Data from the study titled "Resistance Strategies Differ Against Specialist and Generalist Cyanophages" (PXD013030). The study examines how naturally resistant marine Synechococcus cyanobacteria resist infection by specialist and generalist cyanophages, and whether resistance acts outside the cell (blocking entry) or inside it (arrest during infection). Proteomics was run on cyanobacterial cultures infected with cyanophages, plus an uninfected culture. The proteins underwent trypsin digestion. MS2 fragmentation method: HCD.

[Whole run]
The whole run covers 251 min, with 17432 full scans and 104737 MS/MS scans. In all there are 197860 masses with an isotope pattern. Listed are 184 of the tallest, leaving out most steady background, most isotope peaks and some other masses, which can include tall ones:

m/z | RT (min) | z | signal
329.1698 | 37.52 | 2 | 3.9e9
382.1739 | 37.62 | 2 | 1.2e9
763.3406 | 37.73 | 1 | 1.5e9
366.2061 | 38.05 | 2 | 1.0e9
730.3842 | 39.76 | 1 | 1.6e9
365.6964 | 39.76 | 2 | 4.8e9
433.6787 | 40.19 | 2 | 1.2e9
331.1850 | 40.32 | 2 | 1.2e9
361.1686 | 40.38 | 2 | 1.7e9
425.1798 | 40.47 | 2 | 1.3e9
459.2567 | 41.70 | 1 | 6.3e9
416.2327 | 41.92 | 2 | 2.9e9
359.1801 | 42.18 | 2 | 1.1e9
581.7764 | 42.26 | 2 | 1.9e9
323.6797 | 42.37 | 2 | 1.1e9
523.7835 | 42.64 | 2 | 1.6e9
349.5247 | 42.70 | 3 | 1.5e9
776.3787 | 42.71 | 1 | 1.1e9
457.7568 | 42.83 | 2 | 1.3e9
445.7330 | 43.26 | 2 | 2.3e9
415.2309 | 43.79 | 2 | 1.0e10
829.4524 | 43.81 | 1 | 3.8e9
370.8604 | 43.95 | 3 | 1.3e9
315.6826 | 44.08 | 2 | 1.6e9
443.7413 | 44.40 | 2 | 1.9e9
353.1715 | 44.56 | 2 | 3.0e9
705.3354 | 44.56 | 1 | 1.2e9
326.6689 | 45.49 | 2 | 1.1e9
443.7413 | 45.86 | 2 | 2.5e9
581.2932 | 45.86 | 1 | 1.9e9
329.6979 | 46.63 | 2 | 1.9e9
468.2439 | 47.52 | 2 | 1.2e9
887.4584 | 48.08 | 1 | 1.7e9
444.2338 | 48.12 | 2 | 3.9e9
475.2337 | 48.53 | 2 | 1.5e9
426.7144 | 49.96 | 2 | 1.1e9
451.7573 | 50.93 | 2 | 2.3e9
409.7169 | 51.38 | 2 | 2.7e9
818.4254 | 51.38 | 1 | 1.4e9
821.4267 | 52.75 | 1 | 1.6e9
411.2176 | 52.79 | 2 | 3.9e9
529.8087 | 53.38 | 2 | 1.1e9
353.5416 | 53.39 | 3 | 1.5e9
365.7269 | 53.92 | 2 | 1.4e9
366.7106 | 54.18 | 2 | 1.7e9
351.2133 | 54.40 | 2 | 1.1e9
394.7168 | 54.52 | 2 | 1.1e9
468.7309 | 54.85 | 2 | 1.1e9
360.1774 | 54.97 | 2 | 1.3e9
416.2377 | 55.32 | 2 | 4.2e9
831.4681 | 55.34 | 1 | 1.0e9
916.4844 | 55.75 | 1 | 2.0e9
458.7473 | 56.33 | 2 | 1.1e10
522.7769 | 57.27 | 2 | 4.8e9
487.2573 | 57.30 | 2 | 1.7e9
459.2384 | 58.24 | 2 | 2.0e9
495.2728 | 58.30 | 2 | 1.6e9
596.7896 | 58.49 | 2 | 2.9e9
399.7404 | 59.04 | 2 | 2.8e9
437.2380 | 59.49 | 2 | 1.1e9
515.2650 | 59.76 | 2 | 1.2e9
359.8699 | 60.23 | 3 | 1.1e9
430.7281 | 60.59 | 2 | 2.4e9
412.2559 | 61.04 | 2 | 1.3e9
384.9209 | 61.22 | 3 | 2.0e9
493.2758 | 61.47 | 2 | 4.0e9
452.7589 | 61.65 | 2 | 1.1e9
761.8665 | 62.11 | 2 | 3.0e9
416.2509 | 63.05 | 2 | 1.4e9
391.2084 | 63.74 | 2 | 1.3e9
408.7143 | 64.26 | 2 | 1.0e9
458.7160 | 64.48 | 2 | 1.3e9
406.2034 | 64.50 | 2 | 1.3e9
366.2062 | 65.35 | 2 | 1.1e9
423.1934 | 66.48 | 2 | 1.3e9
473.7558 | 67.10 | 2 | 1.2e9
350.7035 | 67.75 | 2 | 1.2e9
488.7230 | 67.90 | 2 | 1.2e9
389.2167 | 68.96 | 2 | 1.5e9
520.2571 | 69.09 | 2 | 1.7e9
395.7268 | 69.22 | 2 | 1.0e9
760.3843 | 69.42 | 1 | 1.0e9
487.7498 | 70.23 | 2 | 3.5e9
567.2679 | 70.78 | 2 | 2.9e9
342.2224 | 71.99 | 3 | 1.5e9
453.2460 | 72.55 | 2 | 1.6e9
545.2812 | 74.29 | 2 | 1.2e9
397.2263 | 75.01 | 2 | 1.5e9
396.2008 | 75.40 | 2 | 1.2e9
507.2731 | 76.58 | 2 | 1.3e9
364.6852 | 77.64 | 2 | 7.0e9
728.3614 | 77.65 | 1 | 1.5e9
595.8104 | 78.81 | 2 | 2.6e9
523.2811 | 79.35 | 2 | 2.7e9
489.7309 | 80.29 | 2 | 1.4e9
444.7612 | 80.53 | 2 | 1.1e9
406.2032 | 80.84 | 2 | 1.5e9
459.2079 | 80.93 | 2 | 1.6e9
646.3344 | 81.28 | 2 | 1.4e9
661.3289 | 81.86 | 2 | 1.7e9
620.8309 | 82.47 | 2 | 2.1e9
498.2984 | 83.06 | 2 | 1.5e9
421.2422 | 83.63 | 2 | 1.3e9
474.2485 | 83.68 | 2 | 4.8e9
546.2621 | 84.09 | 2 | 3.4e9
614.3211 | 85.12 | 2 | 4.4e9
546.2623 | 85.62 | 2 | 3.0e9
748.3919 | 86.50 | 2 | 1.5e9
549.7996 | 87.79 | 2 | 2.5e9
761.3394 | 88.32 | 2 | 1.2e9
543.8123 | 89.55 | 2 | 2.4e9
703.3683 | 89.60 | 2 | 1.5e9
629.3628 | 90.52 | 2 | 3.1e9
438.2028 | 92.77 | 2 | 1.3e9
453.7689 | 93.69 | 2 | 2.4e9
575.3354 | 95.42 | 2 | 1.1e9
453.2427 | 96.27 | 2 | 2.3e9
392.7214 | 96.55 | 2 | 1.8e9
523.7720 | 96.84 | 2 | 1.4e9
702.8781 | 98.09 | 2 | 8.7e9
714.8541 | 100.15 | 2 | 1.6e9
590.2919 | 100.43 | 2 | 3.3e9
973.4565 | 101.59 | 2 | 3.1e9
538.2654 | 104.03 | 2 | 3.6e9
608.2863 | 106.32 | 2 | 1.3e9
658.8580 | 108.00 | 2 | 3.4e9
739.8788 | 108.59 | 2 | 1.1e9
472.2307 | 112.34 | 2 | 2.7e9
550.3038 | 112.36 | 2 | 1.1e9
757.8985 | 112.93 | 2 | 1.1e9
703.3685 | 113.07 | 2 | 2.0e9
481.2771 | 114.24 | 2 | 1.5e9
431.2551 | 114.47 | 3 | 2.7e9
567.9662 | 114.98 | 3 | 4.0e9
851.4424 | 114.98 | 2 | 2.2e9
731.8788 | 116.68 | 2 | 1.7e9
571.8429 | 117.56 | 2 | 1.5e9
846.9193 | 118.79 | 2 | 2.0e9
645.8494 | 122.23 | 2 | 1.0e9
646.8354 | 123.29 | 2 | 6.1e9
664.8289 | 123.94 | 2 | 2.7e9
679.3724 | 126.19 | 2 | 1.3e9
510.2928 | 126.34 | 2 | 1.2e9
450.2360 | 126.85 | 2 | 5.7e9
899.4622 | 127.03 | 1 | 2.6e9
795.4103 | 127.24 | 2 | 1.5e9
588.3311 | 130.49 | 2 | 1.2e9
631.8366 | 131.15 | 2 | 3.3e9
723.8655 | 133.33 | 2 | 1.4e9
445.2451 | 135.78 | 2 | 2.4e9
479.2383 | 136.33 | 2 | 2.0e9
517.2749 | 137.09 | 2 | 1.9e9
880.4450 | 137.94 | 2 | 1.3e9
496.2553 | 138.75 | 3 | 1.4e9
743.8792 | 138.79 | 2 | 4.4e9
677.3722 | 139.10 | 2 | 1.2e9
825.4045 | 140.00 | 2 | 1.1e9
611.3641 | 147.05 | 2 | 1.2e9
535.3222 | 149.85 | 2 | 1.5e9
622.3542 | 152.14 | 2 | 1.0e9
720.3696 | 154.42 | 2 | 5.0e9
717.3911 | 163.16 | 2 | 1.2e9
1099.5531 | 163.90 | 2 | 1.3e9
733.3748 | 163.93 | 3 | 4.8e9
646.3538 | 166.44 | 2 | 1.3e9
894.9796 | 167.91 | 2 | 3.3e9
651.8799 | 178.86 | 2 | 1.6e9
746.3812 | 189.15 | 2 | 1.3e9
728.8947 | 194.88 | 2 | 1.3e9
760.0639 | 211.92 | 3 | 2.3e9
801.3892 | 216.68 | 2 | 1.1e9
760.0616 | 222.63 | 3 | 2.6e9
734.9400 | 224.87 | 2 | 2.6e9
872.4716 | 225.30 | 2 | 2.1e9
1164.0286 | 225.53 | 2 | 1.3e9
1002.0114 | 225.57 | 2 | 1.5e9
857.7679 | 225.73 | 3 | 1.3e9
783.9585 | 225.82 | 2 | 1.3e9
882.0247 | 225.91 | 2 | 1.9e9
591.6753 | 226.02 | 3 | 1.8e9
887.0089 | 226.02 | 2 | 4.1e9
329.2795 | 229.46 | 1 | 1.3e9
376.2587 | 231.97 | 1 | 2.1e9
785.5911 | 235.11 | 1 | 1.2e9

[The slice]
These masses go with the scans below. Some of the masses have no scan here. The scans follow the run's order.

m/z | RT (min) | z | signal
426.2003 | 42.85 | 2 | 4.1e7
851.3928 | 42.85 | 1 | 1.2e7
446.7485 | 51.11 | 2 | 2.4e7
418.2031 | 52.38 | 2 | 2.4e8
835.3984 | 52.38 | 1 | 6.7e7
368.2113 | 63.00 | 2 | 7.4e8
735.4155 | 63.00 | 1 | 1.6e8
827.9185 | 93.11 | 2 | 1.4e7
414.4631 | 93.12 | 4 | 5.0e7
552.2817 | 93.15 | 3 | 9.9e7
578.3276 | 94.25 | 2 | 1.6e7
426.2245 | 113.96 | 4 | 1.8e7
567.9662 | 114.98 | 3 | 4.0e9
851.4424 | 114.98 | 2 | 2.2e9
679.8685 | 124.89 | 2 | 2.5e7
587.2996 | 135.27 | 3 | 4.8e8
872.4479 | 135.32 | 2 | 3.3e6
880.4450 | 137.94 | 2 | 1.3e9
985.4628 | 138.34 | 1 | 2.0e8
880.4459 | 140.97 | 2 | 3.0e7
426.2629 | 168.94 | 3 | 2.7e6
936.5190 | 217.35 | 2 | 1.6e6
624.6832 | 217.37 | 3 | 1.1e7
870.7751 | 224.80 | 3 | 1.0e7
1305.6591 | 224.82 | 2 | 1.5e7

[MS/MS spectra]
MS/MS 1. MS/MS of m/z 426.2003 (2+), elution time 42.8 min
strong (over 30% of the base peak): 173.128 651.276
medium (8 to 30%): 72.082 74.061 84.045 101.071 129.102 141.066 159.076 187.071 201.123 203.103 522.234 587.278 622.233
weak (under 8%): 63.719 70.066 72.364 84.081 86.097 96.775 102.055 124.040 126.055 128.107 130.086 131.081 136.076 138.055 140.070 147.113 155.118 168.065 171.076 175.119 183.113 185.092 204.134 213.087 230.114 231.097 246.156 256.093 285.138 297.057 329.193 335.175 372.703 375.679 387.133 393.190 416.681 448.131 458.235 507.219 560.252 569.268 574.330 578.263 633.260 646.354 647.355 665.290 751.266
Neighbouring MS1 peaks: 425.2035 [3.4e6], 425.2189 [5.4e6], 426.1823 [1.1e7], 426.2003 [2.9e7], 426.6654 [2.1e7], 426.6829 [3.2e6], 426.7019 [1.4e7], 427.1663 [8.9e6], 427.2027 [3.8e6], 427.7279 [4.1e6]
Assignments:
  175.119 y1 +R
  246.156 y2 +A
  393.190 y3 +M[Oxidation]
  522.234 y4 +E
  651.276 y5 +E
  375.679 y6^2 +V
  201.123 b2 +TV
  329.193 y3-CH4SO
  458.235 y4-CH4SO
  587.278 y5-CH4SO
  633.260 y5-H2O
  183.113 b2-H2O
  74.061 a1
  173.128 a2
  72.082 immonium V
  84.045 immonium E-H2O
  102.055 immonium E
Call: TVEEM[Oxidation]AR [99%]

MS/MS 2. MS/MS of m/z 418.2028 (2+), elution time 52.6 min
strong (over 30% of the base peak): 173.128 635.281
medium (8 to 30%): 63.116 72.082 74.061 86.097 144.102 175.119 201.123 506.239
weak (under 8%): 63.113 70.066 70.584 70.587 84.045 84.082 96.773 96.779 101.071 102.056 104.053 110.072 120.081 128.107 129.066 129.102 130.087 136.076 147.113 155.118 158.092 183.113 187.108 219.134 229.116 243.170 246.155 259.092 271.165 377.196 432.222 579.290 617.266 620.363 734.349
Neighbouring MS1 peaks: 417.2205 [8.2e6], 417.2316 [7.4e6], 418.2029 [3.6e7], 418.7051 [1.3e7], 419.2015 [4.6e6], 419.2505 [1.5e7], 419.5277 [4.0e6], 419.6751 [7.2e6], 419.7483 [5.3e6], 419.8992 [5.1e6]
Compared with scan 1, the neutral mass is about 16.00 Da lighter. Shared peaks include that scan's b2, y1 and y2. Moved by the same mass: that scan's y3 to 377.196, y4 to 506.239, y5 to 635.281.
Assignments:
  175.119 y1 +R
  246.155 y2 +A
  377.196 y3 +M
  506.239 y4 +E
  635.281 y5 +E
  734.349 y6 +V
  201.123 b2 +TV
  158.092 y1-NH3
  617.266 y5-H2O
  183.113 b2-H2O
  74.061 a1
  173.128 a2
  229.116 int VE
  259.092 int EE
  72.082 immonium V
  84.045 immonium E-H2O
  102.056 immonium E
  104.053 immonium M
Call: TVEEMAR [99%]

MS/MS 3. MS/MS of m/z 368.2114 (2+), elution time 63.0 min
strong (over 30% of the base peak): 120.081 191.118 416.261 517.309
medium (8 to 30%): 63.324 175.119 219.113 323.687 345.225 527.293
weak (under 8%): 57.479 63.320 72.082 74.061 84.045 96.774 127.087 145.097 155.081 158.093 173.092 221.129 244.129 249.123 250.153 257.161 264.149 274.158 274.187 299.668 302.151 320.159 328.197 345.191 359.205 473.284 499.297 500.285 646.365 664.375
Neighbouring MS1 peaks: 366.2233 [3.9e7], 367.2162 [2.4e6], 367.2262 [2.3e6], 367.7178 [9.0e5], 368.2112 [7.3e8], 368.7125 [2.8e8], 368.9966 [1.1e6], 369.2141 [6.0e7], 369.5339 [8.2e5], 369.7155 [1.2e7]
Assignments:
  175.119 y1 +R
  274.187 y2 +V
  345.225 y3 +A
  416.261 y4 +A
  517.309 y5 +T
  664.375 y6 +F
  219.113 b2 +AF
  320.159 b3 +T
  158.093 y1-NH3
  257.161 y2-NH3
  328.197 y3-NH3
  499.297 y5-H2O
  500.285 y5-NH3
  250.153 y5-H2O^2
  646.365 y6-H2O
  323.687 y6-H2O^2
  302.151 b3-H2O
  191.118 a2
  359.205 prec-H2O^2
  145.097 int TA-CO
  155.081 int TA-H2O
  173.092 int TA
  221.129 int FT-CO
  244.129 int TAA
  249.123 int FT
  72.082 immonium V
  74.061 immonium T
  120.081 immonium F
Call: AFTAAVR [99%]

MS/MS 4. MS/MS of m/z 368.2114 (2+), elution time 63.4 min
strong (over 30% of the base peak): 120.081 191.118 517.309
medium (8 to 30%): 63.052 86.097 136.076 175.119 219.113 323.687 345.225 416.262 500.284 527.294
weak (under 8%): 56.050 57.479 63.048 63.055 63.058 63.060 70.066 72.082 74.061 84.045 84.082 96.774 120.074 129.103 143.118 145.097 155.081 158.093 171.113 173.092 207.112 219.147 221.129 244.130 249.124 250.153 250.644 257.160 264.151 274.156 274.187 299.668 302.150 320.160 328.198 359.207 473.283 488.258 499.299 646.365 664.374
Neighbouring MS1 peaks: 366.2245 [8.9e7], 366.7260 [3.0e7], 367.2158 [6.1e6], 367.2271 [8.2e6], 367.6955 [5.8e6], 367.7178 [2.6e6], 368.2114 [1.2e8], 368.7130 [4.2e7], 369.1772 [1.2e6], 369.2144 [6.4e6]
Same precursor as scan 3 and at about the same time. Shared peaks include that scan's b2, b3, y1, y2, y3, y4, y5 and y6.
Assignments:
  175.119 y1 +R
  274.187 y2 +V
  345.225 y3 +A
  416.262 y4 +A
  517.309 y5 +T
  664.374 y6 +F
  219.113 b2 +AF
  320.160 b3 +T
  158.093 y1-NH3
  257.160 y2-NH3
  328.198 y3-NH3
  499.299 y5-H2O
  500.284 y5-NH3
  250.153 y5-H2O^2
  250.644 y5-NH3^2
  646.365 y6-H2O
  323.687 y6-H2O^2
  302.150 b3-H2O
  191.118 a2
  359.207 prec-H2O^2
  143.118 int AV-CO
  145.097 int TA-CO
  155.081 int TA-H2O
  171.113 int AV
  173.092 int TA
  221.129 int FT-CO
  244.130 int TAA
  249.124 int FT
  72.082 immonium V
  74.061 immonium T
  120.081 immonium F
Call: AFTAAVR [99%]

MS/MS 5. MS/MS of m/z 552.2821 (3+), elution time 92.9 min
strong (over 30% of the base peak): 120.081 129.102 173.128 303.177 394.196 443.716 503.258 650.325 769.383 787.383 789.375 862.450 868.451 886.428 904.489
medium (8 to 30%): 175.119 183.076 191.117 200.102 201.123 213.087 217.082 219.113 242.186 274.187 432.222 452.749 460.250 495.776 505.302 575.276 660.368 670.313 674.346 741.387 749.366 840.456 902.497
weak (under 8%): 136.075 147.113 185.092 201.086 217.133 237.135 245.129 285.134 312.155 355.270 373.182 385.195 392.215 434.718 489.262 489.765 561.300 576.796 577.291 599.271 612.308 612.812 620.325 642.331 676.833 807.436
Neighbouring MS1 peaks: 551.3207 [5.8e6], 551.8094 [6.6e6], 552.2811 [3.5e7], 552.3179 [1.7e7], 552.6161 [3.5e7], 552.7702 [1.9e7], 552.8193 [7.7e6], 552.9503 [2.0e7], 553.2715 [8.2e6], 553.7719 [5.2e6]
Assignments:
  175.119 y1 +R
  303.177 y2 +Q
  432.222 y3 +E
  503.258 y4 +A
  650.325 y5 +F
  787.383 y6 +H
  394.196 y6^2
  599.271 b5
  670.313 b6 +A
  769.383 b7 +V
  385.195 b7^2
  868.451 b8 +V
  576.796 b10^2 +HF
  612.308 b11^2 +A
  676.833 b12^2 +E
  577.291 y10-H2O^2
  213.087 b2-H2O
  741.387 a7
  840.456 a8
  183.076 int AE-H2O
  191.117 int FA-CO
  201.086 int AE
  219.113 int FA
  237.135 int VH
  285.134 int HF
  120.081 immonium F
  612.812 b11^2 13C
Call: TERPDAVVHFAEQR [99%]

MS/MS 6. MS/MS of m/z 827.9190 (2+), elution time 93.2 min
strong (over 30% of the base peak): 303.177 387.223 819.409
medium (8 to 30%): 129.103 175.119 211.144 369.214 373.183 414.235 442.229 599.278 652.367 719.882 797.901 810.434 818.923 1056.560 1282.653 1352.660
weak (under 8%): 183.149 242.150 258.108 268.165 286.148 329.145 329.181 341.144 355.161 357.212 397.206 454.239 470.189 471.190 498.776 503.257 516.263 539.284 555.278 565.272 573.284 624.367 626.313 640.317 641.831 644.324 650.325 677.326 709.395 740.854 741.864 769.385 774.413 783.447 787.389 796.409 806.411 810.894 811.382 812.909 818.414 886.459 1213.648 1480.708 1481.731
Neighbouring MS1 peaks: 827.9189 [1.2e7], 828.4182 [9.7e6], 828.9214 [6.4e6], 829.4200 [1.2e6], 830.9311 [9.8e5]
The same neutral mass as scan 5, in a different charge state and at about the same time. The peaks in common include that scan's b5, b7, y1, y2, y4, y5 and y6.
Assignments:
  175.119 y1 +R
  303.177 y2 +Q
  503.257 y4 +AE
  650.325 y5 +F
  787.389 y6 +H
  886.459 y7 +V
  1056.560 y9 +AV
  599.278 b5
  769.385 b7 +AV
  1352.660 b12
  1480.708 b13 +Q
  286.148 y2-NH3
  626.313 y11-NH3^2
  819.409 prec-NH3^2
  329.145 int AEQ
  1481.731 b13 13C
Call: TERPDAVVHFAEQR [99%]

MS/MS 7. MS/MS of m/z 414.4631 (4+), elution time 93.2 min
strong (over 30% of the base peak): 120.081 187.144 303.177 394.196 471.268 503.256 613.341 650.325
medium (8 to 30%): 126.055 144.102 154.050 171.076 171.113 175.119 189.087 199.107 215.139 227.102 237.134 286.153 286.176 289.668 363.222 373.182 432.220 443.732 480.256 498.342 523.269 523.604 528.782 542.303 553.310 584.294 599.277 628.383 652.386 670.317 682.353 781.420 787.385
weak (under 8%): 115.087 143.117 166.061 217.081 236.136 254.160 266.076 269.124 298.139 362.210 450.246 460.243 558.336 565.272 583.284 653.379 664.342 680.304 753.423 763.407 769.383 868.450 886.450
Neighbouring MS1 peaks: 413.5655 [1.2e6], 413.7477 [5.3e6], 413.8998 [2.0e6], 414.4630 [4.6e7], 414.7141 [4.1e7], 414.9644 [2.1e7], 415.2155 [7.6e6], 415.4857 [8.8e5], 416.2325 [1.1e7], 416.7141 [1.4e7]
The same neutral mass as scan 6, at another charge and at about the same time. Recurring here: scan 6's b5, b7, y1, y2, y4, y5, y6 and y7.
Assignments:
  175.119 y1 +R
  303.177 y2 +Q
  432.220 y3 +E
  503.256 y4 +A
  650.325 y5 +F
  787.385 y6 +H
  394.196 y6^2
  886.450 y7 +V
  443.732 y7^2
  528.782 y9^2 +AV
  599.277 b5
  670.317 b6 +A
  769.383 b7 +V
  868.450 b8 +V
  286.153 y2-NH3
  120.081 immonium F
Call: TERPDAVVHFAEQR [99%]

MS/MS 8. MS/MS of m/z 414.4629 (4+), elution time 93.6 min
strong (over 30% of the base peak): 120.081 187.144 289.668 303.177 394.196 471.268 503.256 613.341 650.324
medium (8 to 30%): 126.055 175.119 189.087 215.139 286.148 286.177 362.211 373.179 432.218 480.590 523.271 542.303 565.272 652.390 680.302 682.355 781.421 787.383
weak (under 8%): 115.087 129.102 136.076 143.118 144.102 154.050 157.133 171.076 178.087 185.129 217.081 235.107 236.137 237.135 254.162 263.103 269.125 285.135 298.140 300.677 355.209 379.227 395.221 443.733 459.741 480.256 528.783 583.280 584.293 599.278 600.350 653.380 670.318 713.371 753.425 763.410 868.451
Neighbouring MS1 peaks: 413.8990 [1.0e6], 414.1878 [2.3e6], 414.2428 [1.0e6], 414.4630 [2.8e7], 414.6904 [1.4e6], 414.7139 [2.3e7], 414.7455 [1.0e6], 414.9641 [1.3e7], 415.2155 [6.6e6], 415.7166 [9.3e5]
Same precursor as scan 7 and at about the same time. The peaks in common include that scan's y2, y3, y4, y5, y6, y6^2, y7^2 and y9^2.
Assignments:
  175.119 y1 +R
  303.177 y2 +Q
  432.218 y3 +E
  503.256 y4 +A
  650.324 y5 +F
  787.383 y6 +H
  394.196 y6^2
  443.733 y7^2 +V
  528.783 y9^2 +AV
  599.278 b5
  670.318 b6 +A
  868.451 b8 +VV
  286.148 y2-NH3
  120.081 immonium F
Call: TERPDAVVHFAEQR [99%]

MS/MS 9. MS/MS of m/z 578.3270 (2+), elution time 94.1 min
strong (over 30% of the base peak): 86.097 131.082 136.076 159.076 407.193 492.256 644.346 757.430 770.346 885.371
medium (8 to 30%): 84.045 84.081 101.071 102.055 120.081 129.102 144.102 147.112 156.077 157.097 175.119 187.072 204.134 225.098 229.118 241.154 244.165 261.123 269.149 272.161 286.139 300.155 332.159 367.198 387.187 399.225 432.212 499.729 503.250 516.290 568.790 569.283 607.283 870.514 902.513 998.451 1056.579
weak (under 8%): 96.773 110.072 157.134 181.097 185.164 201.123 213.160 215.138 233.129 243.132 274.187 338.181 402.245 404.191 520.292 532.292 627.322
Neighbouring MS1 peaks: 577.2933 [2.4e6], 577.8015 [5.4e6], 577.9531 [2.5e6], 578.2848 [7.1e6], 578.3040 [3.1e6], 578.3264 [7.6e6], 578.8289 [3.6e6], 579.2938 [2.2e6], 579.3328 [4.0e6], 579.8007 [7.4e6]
Assignments:
  175.119 y1 +R
  274.187 y2 +V
  402.245 y3 +Q
  516.290 y4 +N
  644.346 y5 +Q
  757.430 y6 +L
  870.514 y7 +L
  1056.579 y9 +GE
  157.097 b2 +VG
  286.139 b3 +E
  399.225 b4 +L
  627.322 y5-NH3
  129.102 a2
  300.155 int GEL
  84.045 immonium E-H2O
  86.097 immonium L/I
  101.071 immonium Q
  102.055 immonium E
Call: VGELLQNQVR [99%]

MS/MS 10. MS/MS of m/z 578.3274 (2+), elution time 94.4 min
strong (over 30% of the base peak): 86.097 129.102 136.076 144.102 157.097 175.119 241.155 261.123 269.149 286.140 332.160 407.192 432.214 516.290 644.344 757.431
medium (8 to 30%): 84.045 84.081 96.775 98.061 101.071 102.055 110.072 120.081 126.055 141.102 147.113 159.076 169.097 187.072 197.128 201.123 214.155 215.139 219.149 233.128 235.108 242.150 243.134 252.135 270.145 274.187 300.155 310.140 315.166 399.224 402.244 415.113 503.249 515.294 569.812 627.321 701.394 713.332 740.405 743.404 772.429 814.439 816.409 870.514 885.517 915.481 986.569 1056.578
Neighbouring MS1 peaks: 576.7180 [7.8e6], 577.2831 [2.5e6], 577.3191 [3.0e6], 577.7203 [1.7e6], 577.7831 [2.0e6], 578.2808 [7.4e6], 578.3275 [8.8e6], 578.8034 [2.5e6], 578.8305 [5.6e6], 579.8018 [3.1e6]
Same precursor as scan 9 and at about the same time. The peaks in common include that scan's y1, y2, y3, y4, y5, y6, y7 and y9.
Assignments:
  175.119 y1 +R
  274.187 y2 +V
  402.244 y3 +Q
  516.290 y4 +N
  644.344 y5 +Q
  757.431 y6 +L
  870.514 y7 +L
  1056.578 y9 +GE
  157.097 b2 +VG
  286.140 b3 +E
  399.224 b4 +L
  627.321 y5-NH3
  740.405 y6-NH3
  129.102 a2
  569.812 prec-NH3^2
  300.155 int GEL
  84.045 immonium E-H2O
  86.097 immonium L/I
  101.071 immonium Q
  102.055 immonium E
Call: VGELLQNQVR [99%]

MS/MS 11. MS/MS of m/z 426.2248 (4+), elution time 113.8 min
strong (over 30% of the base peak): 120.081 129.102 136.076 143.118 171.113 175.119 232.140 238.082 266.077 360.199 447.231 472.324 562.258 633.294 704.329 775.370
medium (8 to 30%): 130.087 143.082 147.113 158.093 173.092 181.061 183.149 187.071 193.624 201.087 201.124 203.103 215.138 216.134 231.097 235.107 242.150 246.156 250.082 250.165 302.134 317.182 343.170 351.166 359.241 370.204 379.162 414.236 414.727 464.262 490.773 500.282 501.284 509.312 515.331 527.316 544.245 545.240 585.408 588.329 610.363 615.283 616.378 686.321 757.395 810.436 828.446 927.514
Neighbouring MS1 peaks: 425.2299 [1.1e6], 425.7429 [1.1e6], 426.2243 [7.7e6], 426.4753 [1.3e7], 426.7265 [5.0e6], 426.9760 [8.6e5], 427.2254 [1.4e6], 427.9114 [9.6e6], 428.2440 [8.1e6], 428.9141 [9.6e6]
Assignments:
  175.119 y1 +R
  232.140 y2 +G
  360.199 y3 +Q
  447.231 y4 +S
  562.258 y5 +D
  633.294 y6 +A
  704.329 y7 +A
  775.370 y8 +A
  216.134 b2 +SK
  317.182 b3 +T
  414.236 b4 +P
  527.316 b5 +L
  828.446 b8 +TEA
  414.727 b8^2
  927.514 b9 +V
  464.262 b9^2
  158.093 y1-NH3
  343.170 y3-NH3
  544.245 y5-H2O
  615.283 y6-H2O
  686.321 y7-H2O
  509.312 b5-H2O
  370.204 b7-H2O^2
  810.436 b8-H2O
  490.773 b10-H2O^2
  143.082 int AA
  143.118 int AV-CO
  171.113 int AV
  173.092 int EA-CO
  187.071 int AD
  201.087 int EA
  203.103 int TE-CO
  215.138 int LT
  231.097 int TE
  242.150 int AVA
  302.134 int TEA
  545.240 y5-H2O 13C
Call: SKTPLTEAVAAADSQGR [99%]

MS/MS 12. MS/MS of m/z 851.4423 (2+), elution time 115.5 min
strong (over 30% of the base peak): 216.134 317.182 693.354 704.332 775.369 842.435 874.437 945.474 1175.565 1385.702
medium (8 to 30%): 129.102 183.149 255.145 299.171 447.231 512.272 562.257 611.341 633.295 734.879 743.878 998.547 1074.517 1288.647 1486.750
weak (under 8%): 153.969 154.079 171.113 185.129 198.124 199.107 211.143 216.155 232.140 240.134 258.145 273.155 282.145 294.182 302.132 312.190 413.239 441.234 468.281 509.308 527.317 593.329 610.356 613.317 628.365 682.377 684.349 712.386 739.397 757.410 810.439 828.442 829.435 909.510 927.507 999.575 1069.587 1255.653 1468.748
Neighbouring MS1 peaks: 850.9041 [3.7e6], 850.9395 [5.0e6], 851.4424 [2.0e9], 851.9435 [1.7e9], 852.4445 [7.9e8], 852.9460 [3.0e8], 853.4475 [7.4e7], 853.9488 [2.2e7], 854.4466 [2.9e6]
Same neutral mass as scan 11, in a different charge state, but 2 min later. The peaks in common include that scan's b8, b9, y2, y4, y5, y6, y7 and y8.
Assignments:
  232.140 y2 +GR
  447.231 y4 +SQ
  562.257 y5 +D
  633.295 y6 +A
  704.332 y7 +A
  775.369 y8 +A
  874.437 y9 +V
  945.474 y10 +A
  1074.517 y11 +E
  1175.565 y12 +T
  1288.647 y13 +L
  1385.702 y14 +P
  693.354 y14^2
  1486.750 y15 +T
  743.878 y15^2
  216.134 b2 +SK
  317.182 b3 +T
  527.317 b5 +PL
  628.365 b6 +T
  757.410 b7 +E
  828.442 b8 +A
  927.507 b9 +V
  998.547 b10 +A
  1069.587 b11 +A
  1255.653 b13 +AD
  684.349 y14-H2O^2
  1468.748 y15-H2O
  734.879 y15-H2O^2
  198.124 b2-H2O
  199.107 b2-NH3
  299.171 b3-H2O
  509.308 b5-H2O
  610.356 b6-H2O
  611.341 b6-NH3
  739.397 b7-H2O
  810.439 b8-H2O
  909.510 b9-H2O
  842.435 prec-H2O^2
  171.113 int AV
  183.149 int PL-CO
  211.143 int PL
  294.182 int TPL-H2O
  302.132 int TEA
  312.190 int TPL
  413.239 int TPLT
  441.234 int PLTE
  512.272 int PLTEA
Call: SKTPLTEAVAAADSQGR [99%]

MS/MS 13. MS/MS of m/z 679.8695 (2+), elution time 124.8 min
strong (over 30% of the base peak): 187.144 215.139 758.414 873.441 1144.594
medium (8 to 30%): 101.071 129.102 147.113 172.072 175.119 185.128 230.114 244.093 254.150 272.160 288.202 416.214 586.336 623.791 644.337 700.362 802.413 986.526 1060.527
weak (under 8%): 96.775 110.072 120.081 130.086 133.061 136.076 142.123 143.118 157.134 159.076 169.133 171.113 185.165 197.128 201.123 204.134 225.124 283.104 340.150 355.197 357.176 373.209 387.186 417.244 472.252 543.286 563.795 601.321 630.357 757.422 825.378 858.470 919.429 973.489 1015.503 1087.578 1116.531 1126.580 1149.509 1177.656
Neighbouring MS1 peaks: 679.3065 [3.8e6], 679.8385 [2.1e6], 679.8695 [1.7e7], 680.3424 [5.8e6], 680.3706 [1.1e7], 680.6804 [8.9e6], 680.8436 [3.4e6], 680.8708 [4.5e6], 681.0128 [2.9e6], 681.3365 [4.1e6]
Assignments:
  175.119 y1 +R
  288.202 y2 +I
  417.244 y3 +E
  630.357 y5 +NV
  758.414 y7 +GA
  873.441 y8 +D
  986.526 y9 +L
  1087.578 y10 +T
  1144.594 y11 +G
  215.139 b2 +TI
  272.160 b3 +G
  373.209 b4 +T
  601.321 b6 +LD
  1126.580 y11-H2O
  563.795 y11-H2O^2
  197.128 b2-H2O
  254.150 b3-H2O
  355.197 b4-H2O
  187.144 a2
  143.118 int IG-CO
  159.076 int GT
  171.113 int IG
  244.093 int DGA
  357.176 int LDGA
  387.186 int GTLD
Call: TIGTLDGANVEIR [85%]; alternatively TIGTLDGANVELR [15%]
I/L variants: identical fragment masses.

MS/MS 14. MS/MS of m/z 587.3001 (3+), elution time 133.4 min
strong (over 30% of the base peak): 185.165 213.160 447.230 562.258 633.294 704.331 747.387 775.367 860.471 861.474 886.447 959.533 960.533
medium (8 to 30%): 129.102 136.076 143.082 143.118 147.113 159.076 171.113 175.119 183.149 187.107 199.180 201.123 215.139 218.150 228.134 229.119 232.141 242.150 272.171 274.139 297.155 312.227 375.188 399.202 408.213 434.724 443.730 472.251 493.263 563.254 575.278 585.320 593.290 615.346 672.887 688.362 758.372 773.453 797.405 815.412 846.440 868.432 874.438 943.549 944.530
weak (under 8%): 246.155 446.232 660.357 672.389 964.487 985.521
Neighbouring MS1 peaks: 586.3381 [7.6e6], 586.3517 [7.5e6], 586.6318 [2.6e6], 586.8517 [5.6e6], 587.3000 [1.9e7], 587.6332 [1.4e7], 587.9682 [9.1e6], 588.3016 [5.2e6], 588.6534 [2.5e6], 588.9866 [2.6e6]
Against scan 11, the neutral mass is about 58.01 Da heavier. Recurring here: scan 11's y1, y2, y4, y5, y6, y7 and y8. Moved by the same mass, divided by the ion's charge: scan 11's b2 to 274.139, b3 to 375.188, b5 to 585.320, b8 to 886.447, b8^2 to 443.730.
Assignments:
  175.119 y1 +R
  232.141 y2 +G
  447.230 y4 +SQ
  562.258 y5 +D
  633.294 y6 +A
  704.331 y7 +A
  775.367 y8 +A
  874.438 y9 +V
  274.139 b2 +SK[Carboxymethyl]
  375.188 b3 +T
  585.320 b5 +PL
  815.412 b7 +TE
  408.213 b7^2
  886.447 b8 +A
  443.730 b8^2
  985.521 b9 +V
  493.263 b9^2
  797.405 b7-H2O
  399.202 b7-H2O^2
  868.432 b8-H2O
  434.724 b8-H2O^2
  143.082 int AA
  143.118 int AV-CO
  171.113 int AV
  215.139 int LT
  242.150 int AVA
  563.254 y5 13C
Call: SK[Carboxymethyl]TPLTEAVAAADSQGR [70%]

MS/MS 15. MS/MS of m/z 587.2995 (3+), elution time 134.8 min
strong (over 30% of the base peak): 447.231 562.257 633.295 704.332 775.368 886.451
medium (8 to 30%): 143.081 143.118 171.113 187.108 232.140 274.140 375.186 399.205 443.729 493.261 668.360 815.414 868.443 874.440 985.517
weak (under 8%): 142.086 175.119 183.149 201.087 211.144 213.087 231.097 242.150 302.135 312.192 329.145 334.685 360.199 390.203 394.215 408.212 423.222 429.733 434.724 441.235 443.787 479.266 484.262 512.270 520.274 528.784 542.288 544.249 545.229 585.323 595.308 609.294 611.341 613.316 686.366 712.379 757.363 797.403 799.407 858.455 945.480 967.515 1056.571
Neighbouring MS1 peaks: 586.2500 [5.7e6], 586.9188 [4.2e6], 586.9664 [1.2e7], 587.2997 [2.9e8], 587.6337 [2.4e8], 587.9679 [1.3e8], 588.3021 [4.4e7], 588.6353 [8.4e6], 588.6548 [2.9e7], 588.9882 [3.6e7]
Relative to scan 11, the neutral mass is about 58.01 Da heavier. Shared peaks include scan 11's y1, y2, y3, y4, y5, y6, y7 and y8. Shifted by that mass, divided by the ion's charge: that scan's b2 to 274.140, b3 to 375.186, b5 to 585.323, b8 to 886.451, b8^2 to 443.729.
Assignments:
  175.119 y1 +R
  232.140 y2 +G
  360.199 y3 +Q
  447.231 y4 +S
  562.257 y5 +D
  633.295 y6 +A
  704.332 y7 +A
  775.368 y8 +A
  874.440 y9 +V
  945.480 y10 +A
  274.140 b2 +SK[Carboxymethyl]
  375.186 b3 +T
  585.323 b5 +PL
  686.366 b6 +T
  815.414 b7 +E
  408.212 b7^2
  886.451 b8 +A
  443.729 b8^2
  985.517 b9 +V
  493.261 b9^2
  528.784 b10^2 +A
  544.249 y5-H2O
  545.229 y5-NH3
  757.363 y8-H2O
  668.360 b6-H2O
  334.685 b6-H2O^2
  797.403 b7-H2O
  399.205 b7-H2O^2
  868.443 b8-H2O
  434.724 b8-H2O^2
  967.515 b9-H2O
  484.262 b9-H2O^2
  520.274 b10-NH3^2
  858.455 a8
  143.081 int AA
  143.118 int AV-CO
  171.113 int AV
  183.149 int PL-CO
  201.087 int EA
  211.144 int PL
  213.087 int TE-H2O
  231.097 int TE
  242.150 int AVA
  302.135 int TEA
  312.192 int TPL
  329.145 int AAAD
  441.235 int PLTE
  512.270 int PLTEA
  611.341 int PLTEAV
Call: SK[Carboxymethyl]TPLTEAVAAADSQGR [75%]

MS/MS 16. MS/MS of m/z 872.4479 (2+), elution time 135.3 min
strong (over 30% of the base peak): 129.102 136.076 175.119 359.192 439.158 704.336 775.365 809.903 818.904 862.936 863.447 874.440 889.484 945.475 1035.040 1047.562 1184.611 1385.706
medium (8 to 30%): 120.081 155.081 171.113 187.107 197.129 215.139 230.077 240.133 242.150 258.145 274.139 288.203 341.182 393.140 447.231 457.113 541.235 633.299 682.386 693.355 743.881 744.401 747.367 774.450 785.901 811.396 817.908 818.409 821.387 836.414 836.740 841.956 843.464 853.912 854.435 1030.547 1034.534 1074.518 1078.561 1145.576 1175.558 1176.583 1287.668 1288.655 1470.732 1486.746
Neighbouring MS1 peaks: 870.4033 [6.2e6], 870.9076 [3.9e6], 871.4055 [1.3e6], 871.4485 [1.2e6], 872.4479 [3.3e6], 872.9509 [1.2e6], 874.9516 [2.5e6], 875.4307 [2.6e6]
Relative to scan 11, this peptide measures about 42.01 Da heavier. Shared peaks include that scan's y1, y4, y6, y7 and y8. Shifted by that mass: that scan's b2 to 258.145, b3 to 359.192.
Assignments:
  175.119 y1 +R
  447.231 y4 +SQG
  633.299 y6 +AD
  704.336 y7 +A
  775.365 y8 +A
  874.440 y9 +V
  945.475 y10 +A
  1074.518 y11 +E
  1175.558 y12 +T
  1288.655 y13 +L
  1385.706 y14 +P
  693.355 y14^2
  1486.746 y15 +T
  743.881 y15^2
  258.145 b2 +[Acetyl]-SK
  359.192 b3 +T
  240.133 b2-H2O
  341.182 b3-H2O
  863.447 prec-H2O^2
  242.150 int AVA
Call: [Acetyl]-SKTPLTEAVAAADSQGR [80%]; alternatively SK[Acetyl]TPLTEAVAAADSQGR [20%]
The peaks do not settle the modification site.

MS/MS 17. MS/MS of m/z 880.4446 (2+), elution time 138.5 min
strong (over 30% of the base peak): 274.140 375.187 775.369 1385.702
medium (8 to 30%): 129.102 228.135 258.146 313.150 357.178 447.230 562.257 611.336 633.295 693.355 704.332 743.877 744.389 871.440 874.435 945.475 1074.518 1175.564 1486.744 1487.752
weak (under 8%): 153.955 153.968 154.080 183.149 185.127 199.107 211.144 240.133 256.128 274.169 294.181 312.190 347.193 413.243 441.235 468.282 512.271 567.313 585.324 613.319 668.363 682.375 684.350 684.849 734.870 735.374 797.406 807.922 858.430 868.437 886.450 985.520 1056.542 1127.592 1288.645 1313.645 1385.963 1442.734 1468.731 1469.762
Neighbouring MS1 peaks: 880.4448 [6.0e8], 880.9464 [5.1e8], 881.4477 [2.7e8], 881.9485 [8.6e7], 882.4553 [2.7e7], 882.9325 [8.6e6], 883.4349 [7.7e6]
Compared with scan 11, the neutral mass is about 58.00 Da heavier. Recurring here: that scan's y4, y5, y6, y7 and y8. Moved by the same mass: that scan's b2 to 274.140, b3 to 375.187, b5 to 585.324, b8 to 886.450, b9 to 985.520.
Assignments:
  447.230 y4
  562.257 y5 +D
  633.295 y6 +A
  704.332 y7 +A
  775.369 y8 +A
  874.435 y9 +V
  945.475 y10 +A
  1074.518 y11 +E
  1175.564 y12 +T
  1288.645 y13 +L
  1385.702 y14 +P
  693.355 y14^2
  1486.744 y15 +T
  743.877 y15^2
  274.140 b2 +SK[Carboxymethyl]
  375.187 b3 +T
  585.324 b5 +PL
  886.450 b8 +TEA
  985.520 b9 +V
  1127.592 b11 +AA
  684.350 y14-H2O^2
  1468.731 y15-H2O
  734.870 y15-H2O^2
  256.128 b2-H2O
  357.178 b3-H2O
  567.313 b5-H2O
  668.363 b6-H2O
  797.406 b7-H2O
  868.437 b8-H2O
  347.193 a3
  871.440 prec-H2O^2
  183.149 int PL-CO
  199.107 int TP
  211.144 int PL
  294.181 int TPL-H2O
  312.190 int TPL
  413.243 int TPLT
  441.235 int PLTE
  512.271 int PLTEA
  611.336 int PLTEAV
  735.374 y15-H2O^2 13C
  744.389 y15^2 13C
  1487.752 y15 13C
Call: SK[Carboxymethyl]TPLTEAVAAADSQGR [70%]

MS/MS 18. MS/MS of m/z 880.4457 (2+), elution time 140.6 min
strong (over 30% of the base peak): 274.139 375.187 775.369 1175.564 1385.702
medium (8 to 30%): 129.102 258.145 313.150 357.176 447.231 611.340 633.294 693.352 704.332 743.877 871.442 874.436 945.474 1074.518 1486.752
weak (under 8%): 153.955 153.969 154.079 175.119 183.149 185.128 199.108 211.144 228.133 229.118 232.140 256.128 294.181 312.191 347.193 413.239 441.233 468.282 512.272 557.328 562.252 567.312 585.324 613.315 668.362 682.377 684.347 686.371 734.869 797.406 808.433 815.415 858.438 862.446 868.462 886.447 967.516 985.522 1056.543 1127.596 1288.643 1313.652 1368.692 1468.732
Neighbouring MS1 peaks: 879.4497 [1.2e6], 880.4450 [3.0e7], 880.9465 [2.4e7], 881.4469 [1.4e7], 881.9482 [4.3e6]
Relative to scan 11, the neutral mass is about 58.01 Da heavier. Recurring here: scan 11's y1, y2, y4, y5, y6, y7 and y8. Moved by the same mass: that scan's b2 to 274.139, b3 to 375.187, b5 to 585.324, b8 to 886.447, b9 to 985.522.
Assignments:
  175.119 y1 +R
  232.140 y2 +G
  447.231 y4 +SQ
  562.252 y5 +D
  633.294 y6 +A
  704.332 y7 +A
  775.369 y8 +A
  874.436 y9 +V
  945.474 y10 +A
  1074.518 y11 +E
  1175.564 y12 +T
  1288.643 y13 +L
  1385.702 y14 +P
  693.352 y14^2
  1486.752 y15 +T
  743.877 y15^2
  274.139 b2 +SK[Carboxymethyl]
  375.187 b3 +T
  585.324 b5 +PL
  686.371 b6 +T
  815.415 b7 +E
  886.447 b8 +A
  985.522 b9 +V
  1127.596 b11 +AA
  1313.652 b13 +AD
  684.347 y14-H2O^2
  1468.732 y15-H2O
  734.869 y15-H2O^2
  256.128 b2-H2O
  357.176 b3-H2O
  567.312 b5-H2O
  668.362 b6-H2O
  797.406 b7-H2O
  967.516 b9-H2O
  347.193 a3
  557.328 a5
  871.442 prec-H2O^2
  183.149 int PL-CO
  199.108 int TP
  211.144 int PL
  294.181 int TPL-H2O
  312.191 int TPL
  413.239 int TPLT
  441.233 int PLTE
  512.272 int PLTEA
  611.340 int PLTEAV
Call: SK[Carboxymethyl]TPLTEAVAAADSQGR [75%]

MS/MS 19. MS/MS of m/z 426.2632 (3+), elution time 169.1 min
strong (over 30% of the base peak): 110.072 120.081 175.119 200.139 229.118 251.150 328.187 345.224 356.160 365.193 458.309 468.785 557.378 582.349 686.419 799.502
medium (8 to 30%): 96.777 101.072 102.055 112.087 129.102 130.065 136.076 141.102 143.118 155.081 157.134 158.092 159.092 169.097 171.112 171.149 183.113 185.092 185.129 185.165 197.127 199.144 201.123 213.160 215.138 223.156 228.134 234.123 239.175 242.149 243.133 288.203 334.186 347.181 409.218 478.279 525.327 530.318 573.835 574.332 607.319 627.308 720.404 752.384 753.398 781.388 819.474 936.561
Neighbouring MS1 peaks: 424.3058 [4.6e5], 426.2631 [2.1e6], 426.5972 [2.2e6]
Assignments:
  175.119 y1 +R
  288.203 y2 +L
  345.224 y3 +G
  458.309 y4 +L
  557.378 y5 +V
  686.419 y6 +E
  799.502 y7 +L
  936.561 y8 +H
  468.785 y8^2
  525.327 y9^2 +L
  582.349 y10^2 +N
  228.134 b2 +IN
  478.279 b4 +LH
  720.404 b6 +LE
  819.474 b7 +V
  158.092 y1-NH3
  573.835 y10-NH3^2
  574.332 b5-NH3
  200.139 a2
  143.118 int LG-CO
  171.112 int LG
  185.165 int VL-CO
  201.123 int EV-CO
  213.160 int VL
  215.138 int LE-CO
  223.156 int LH-CO
  229.118 int EV
  243.133 int LE
  251.150 int LH
  365.193 int NLH
  102.055 immonium E
  110.072 immonium H
  112.087 immonium R-NH3
Call: INLHLEVLGLR [99%]

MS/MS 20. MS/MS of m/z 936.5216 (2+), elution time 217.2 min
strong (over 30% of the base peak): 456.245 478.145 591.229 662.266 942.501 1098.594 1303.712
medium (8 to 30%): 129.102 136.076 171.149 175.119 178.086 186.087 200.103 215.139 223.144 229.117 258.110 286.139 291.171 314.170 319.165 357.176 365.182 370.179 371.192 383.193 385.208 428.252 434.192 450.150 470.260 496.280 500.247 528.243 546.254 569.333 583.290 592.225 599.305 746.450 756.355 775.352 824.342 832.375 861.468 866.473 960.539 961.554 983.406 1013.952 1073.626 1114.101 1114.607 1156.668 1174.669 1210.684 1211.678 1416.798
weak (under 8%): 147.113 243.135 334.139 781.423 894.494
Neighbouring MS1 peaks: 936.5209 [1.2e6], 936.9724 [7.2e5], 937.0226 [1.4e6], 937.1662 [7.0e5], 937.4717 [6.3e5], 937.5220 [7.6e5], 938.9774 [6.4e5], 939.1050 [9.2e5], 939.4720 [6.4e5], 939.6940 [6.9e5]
Assignments:
  147.113 y1 +K
  861.468 y8
  1303.712 y12
  1416.798 y13 +I
  314.170 b3 +VVD
  385.208 b4 +A
  456.245 b5 +A
  569.333 b6 +I
  129.102 y1-H2O
  171.149 a2
  428.252 a5
Call: VVDAAIDTIIDSVVEGKK [90%]

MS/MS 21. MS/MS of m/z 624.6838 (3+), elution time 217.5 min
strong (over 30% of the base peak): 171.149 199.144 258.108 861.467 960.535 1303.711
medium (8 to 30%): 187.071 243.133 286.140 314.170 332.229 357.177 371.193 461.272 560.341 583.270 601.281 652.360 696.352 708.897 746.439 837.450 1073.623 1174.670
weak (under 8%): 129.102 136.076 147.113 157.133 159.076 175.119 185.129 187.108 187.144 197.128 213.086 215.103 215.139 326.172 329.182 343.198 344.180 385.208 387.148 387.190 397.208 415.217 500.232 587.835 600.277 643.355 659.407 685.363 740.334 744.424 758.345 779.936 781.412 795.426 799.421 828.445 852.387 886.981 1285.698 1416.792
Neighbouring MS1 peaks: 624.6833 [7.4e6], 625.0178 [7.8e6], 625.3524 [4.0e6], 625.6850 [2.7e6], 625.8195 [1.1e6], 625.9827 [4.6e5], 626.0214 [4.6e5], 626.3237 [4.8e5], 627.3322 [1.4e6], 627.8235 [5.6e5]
The same neutral mass as scan 20, at another charge and at about the same time. The peaks in common include scan 20's b3, b4, y1, y8, y12 and y13.
Assignments:
  147.113 y1 +K
  332.229 y3 +GK
  461.272 y4 +E
  560.341 y5 +V
  659.407 y6 +V
  746.439 y7 +S
  861.467 y8 +D
  1303.711 y12
  652.360 y12^2
  1416.792 y13 +I
  708.897 y13^2
  744.424 y14^2 +A
  779.936 y15^2 +A
  837.450 y16^2 +D
  886.981 y17^2 +V
  199.144 b2 +VV
  314.170 b3 +D
  385.208 b4 +A
  129.102 y1-H2O
  1285.698 y12-H2O
  643.355 y12-H2O^2
  828.445 y16-H2O^2
  171.149 a2
  157.133 int AI-CO
  159.076 int DA-CO
  185.129 int AI
  187.071 int DA
  187.108 int SV
  187.144 int TI-CO
  197.128 int TI-H2O
  215.103 int VD
  215.139 int TI
  258.108 int DAA
  286.140 int VDA
  357.177 int VDAA
  371.193 int DAAI
  415.217 int IDSV
Call: VVDAAIDTIIDSVVEGKK [99%]

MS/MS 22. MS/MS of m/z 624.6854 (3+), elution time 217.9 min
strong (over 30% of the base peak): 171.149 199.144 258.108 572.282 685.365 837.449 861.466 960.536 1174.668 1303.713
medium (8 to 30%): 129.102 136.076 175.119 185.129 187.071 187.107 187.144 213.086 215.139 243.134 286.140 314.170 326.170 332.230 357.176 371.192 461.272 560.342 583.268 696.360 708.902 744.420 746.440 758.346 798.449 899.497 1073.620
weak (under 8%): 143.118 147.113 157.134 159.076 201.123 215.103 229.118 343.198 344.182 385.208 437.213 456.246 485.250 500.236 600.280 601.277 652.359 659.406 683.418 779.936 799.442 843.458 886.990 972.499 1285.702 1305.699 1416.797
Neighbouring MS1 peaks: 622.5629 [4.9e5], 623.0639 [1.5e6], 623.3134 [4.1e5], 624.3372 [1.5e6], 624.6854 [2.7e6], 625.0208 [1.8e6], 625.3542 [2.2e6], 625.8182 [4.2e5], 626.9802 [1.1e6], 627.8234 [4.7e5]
The same precursor as scan 21 and at about the same time. Recurring here: scan 21's y12, y12^2, y13, y13^2, y14^2, y15^2, y16^2 and y17^2.
Assignments:
  147.113 y1 +K
  332.230 y3 +GK
  461.272 y4 +E
  560.342 y5 +V
  659.406 y6 +V
  746.440 y7 +S
  861.466 y8 +D
  1303.713 y12
  652.359 y12^2
  1416.797 y13 +I
  708.902 y13^2
  744.420 y14^2 +A
  779.936 y15^2 +A
  837.449 y16^2 +D
  886.990 y17^2 +V
  199.144 b2 +VV
  314.170 b3 +D
  385.208 b4 +A
  456.246 b5 +A
  129.102 y1-H2O
  843.458 y8-H2O
  1285.702 y12-H2O
  171.149 a2
  157.134 int AI-CO
  159.076 int DA-CO
  185.129 int AI
  187.071 int DA
  187.107 int SV
  187.144 int TI-CO
  201.123 int ID-CO
  215.103 int VD
  215.139 int TI
  229.118 int ID
  258.108 int DAA
  286.140 int VDA
  357.176 int VDAA
  371.192 int DAAI
Call: VVDAAIDTIIDSVVEGKK [99%]

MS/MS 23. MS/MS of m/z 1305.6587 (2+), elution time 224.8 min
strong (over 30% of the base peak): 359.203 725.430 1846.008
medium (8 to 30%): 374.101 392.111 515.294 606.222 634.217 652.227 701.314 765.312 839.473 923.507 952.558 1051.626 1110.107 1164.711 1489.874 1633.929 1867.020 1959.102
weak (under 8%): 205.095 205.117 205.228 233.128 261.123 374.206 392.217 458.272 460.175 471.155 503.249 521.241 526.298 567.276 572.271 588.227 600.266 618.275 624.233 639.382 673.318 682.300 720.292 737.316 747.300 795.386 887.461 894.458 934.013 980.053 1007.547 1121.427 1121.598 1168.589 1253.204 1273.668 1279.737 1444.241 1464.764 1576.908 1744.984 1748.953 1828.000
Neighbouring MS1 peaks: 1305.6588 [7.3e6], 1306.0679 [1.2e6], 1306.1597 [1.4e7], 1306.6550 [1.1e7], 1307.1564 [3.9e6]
Assignments:
  359.203 y3 +PSR
  458.272 y4 +V
  515.294 y5 +G
  725.430 y7 +PL
  839.473 y8 +N
  952.558 y9 +L
  1051.626 y10 +V
  1164.711 y11 +I
  1279.737 y12 +D
  1576.908 y15 +TPV
  1633.929 y16 +G
  1748.953 y17 +D
  1846.008 y18 +P
  923.507 y18^2
  1959.102 y19 +L
  980.053 y19^2
  1110.107 y21^2 +PY
  392.111 b3 +EDM[Oxidation]
  652.227 b5 +PY
  765.312 b6 +L
  1828.000 y18-H2O
  374.101 b3-H2O
  471.155 b4-H2O
  588.227 b5-CH4SO
  634.217 b5-H2O
  701.314 b6-CH4SO
  747.300 b6-H2O
  624.233 a5
  737.316 a6
  1273.668 prec-CH4SO^2
  233.128 int PY-CO
  261.123 int PY
  374.206 int PYL
  521.241 int M[Oxidation]PYL
  567.276 int PDGTPV
Call: EDM[Oxidation]PYLPDGTPVDIVLNPLGVPSR [99%]

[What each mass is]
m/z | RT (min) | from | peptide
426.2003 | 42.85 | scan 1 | TVEEM[Oxidation]AR
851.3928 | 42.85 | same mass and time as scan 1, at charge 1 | TVEEM[Oxidation]AR
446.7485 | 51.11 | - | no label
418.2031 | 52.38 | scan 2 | TVEEMAR
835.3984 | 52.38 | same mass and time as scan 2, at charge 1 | TVEEMAR
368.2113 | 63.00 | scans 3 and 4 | AFTAAVR
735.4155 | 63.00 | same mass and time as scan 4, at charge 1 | AFTAAVR
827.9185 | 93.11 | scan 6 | TERPDAVVHFAEQR
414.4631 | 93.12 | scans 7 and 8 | TERPDAVVHFAEQR
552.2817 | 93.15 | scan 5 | TERPDAVVHFAEQR
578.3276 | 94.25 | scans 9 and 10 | VGELLQNQVR
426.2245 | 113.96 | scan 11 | SKTPLTEAVAAADSQGR
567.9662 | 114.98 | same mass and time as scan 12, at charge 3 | SKTPLTEAVAAADSQGR
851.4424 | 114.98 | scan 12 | SKTPLTEAVAAADSQGR
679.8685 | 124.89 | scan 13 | TIGTLDGANVEIR
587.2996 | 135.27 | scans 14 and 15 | SK[Carboxymethyl]TPLTEAVAAADSQGR (uncertain)
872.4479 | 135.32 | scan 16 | [Acetyl]-SKTPLTEAVAAADSQGR (site uncertain)
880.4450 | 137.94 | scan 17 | SK[Carboxymethyl]TPLTEAVAAADSQGR (uncertain)
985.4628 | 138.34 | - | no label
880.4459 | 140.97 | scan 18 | SK[Carboxymethyl]TPLTEAVAAADSQGR (uncertain)
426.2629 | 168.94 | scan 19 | INLHLEVLGLR
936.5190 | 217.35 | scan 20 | VVDAAIDTIIDSVVEGKK
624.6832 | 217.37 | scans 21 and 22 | VVDAAIDTIIDSVVEGKK
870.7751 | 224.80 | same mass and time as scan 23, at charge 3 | EDM[Oxidation]PYLPDGTPVDIVLNPLGVPSR
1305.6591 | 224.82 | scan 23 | EDM[Oxidation]PYLPDGTPVDIVLNPLGVPSR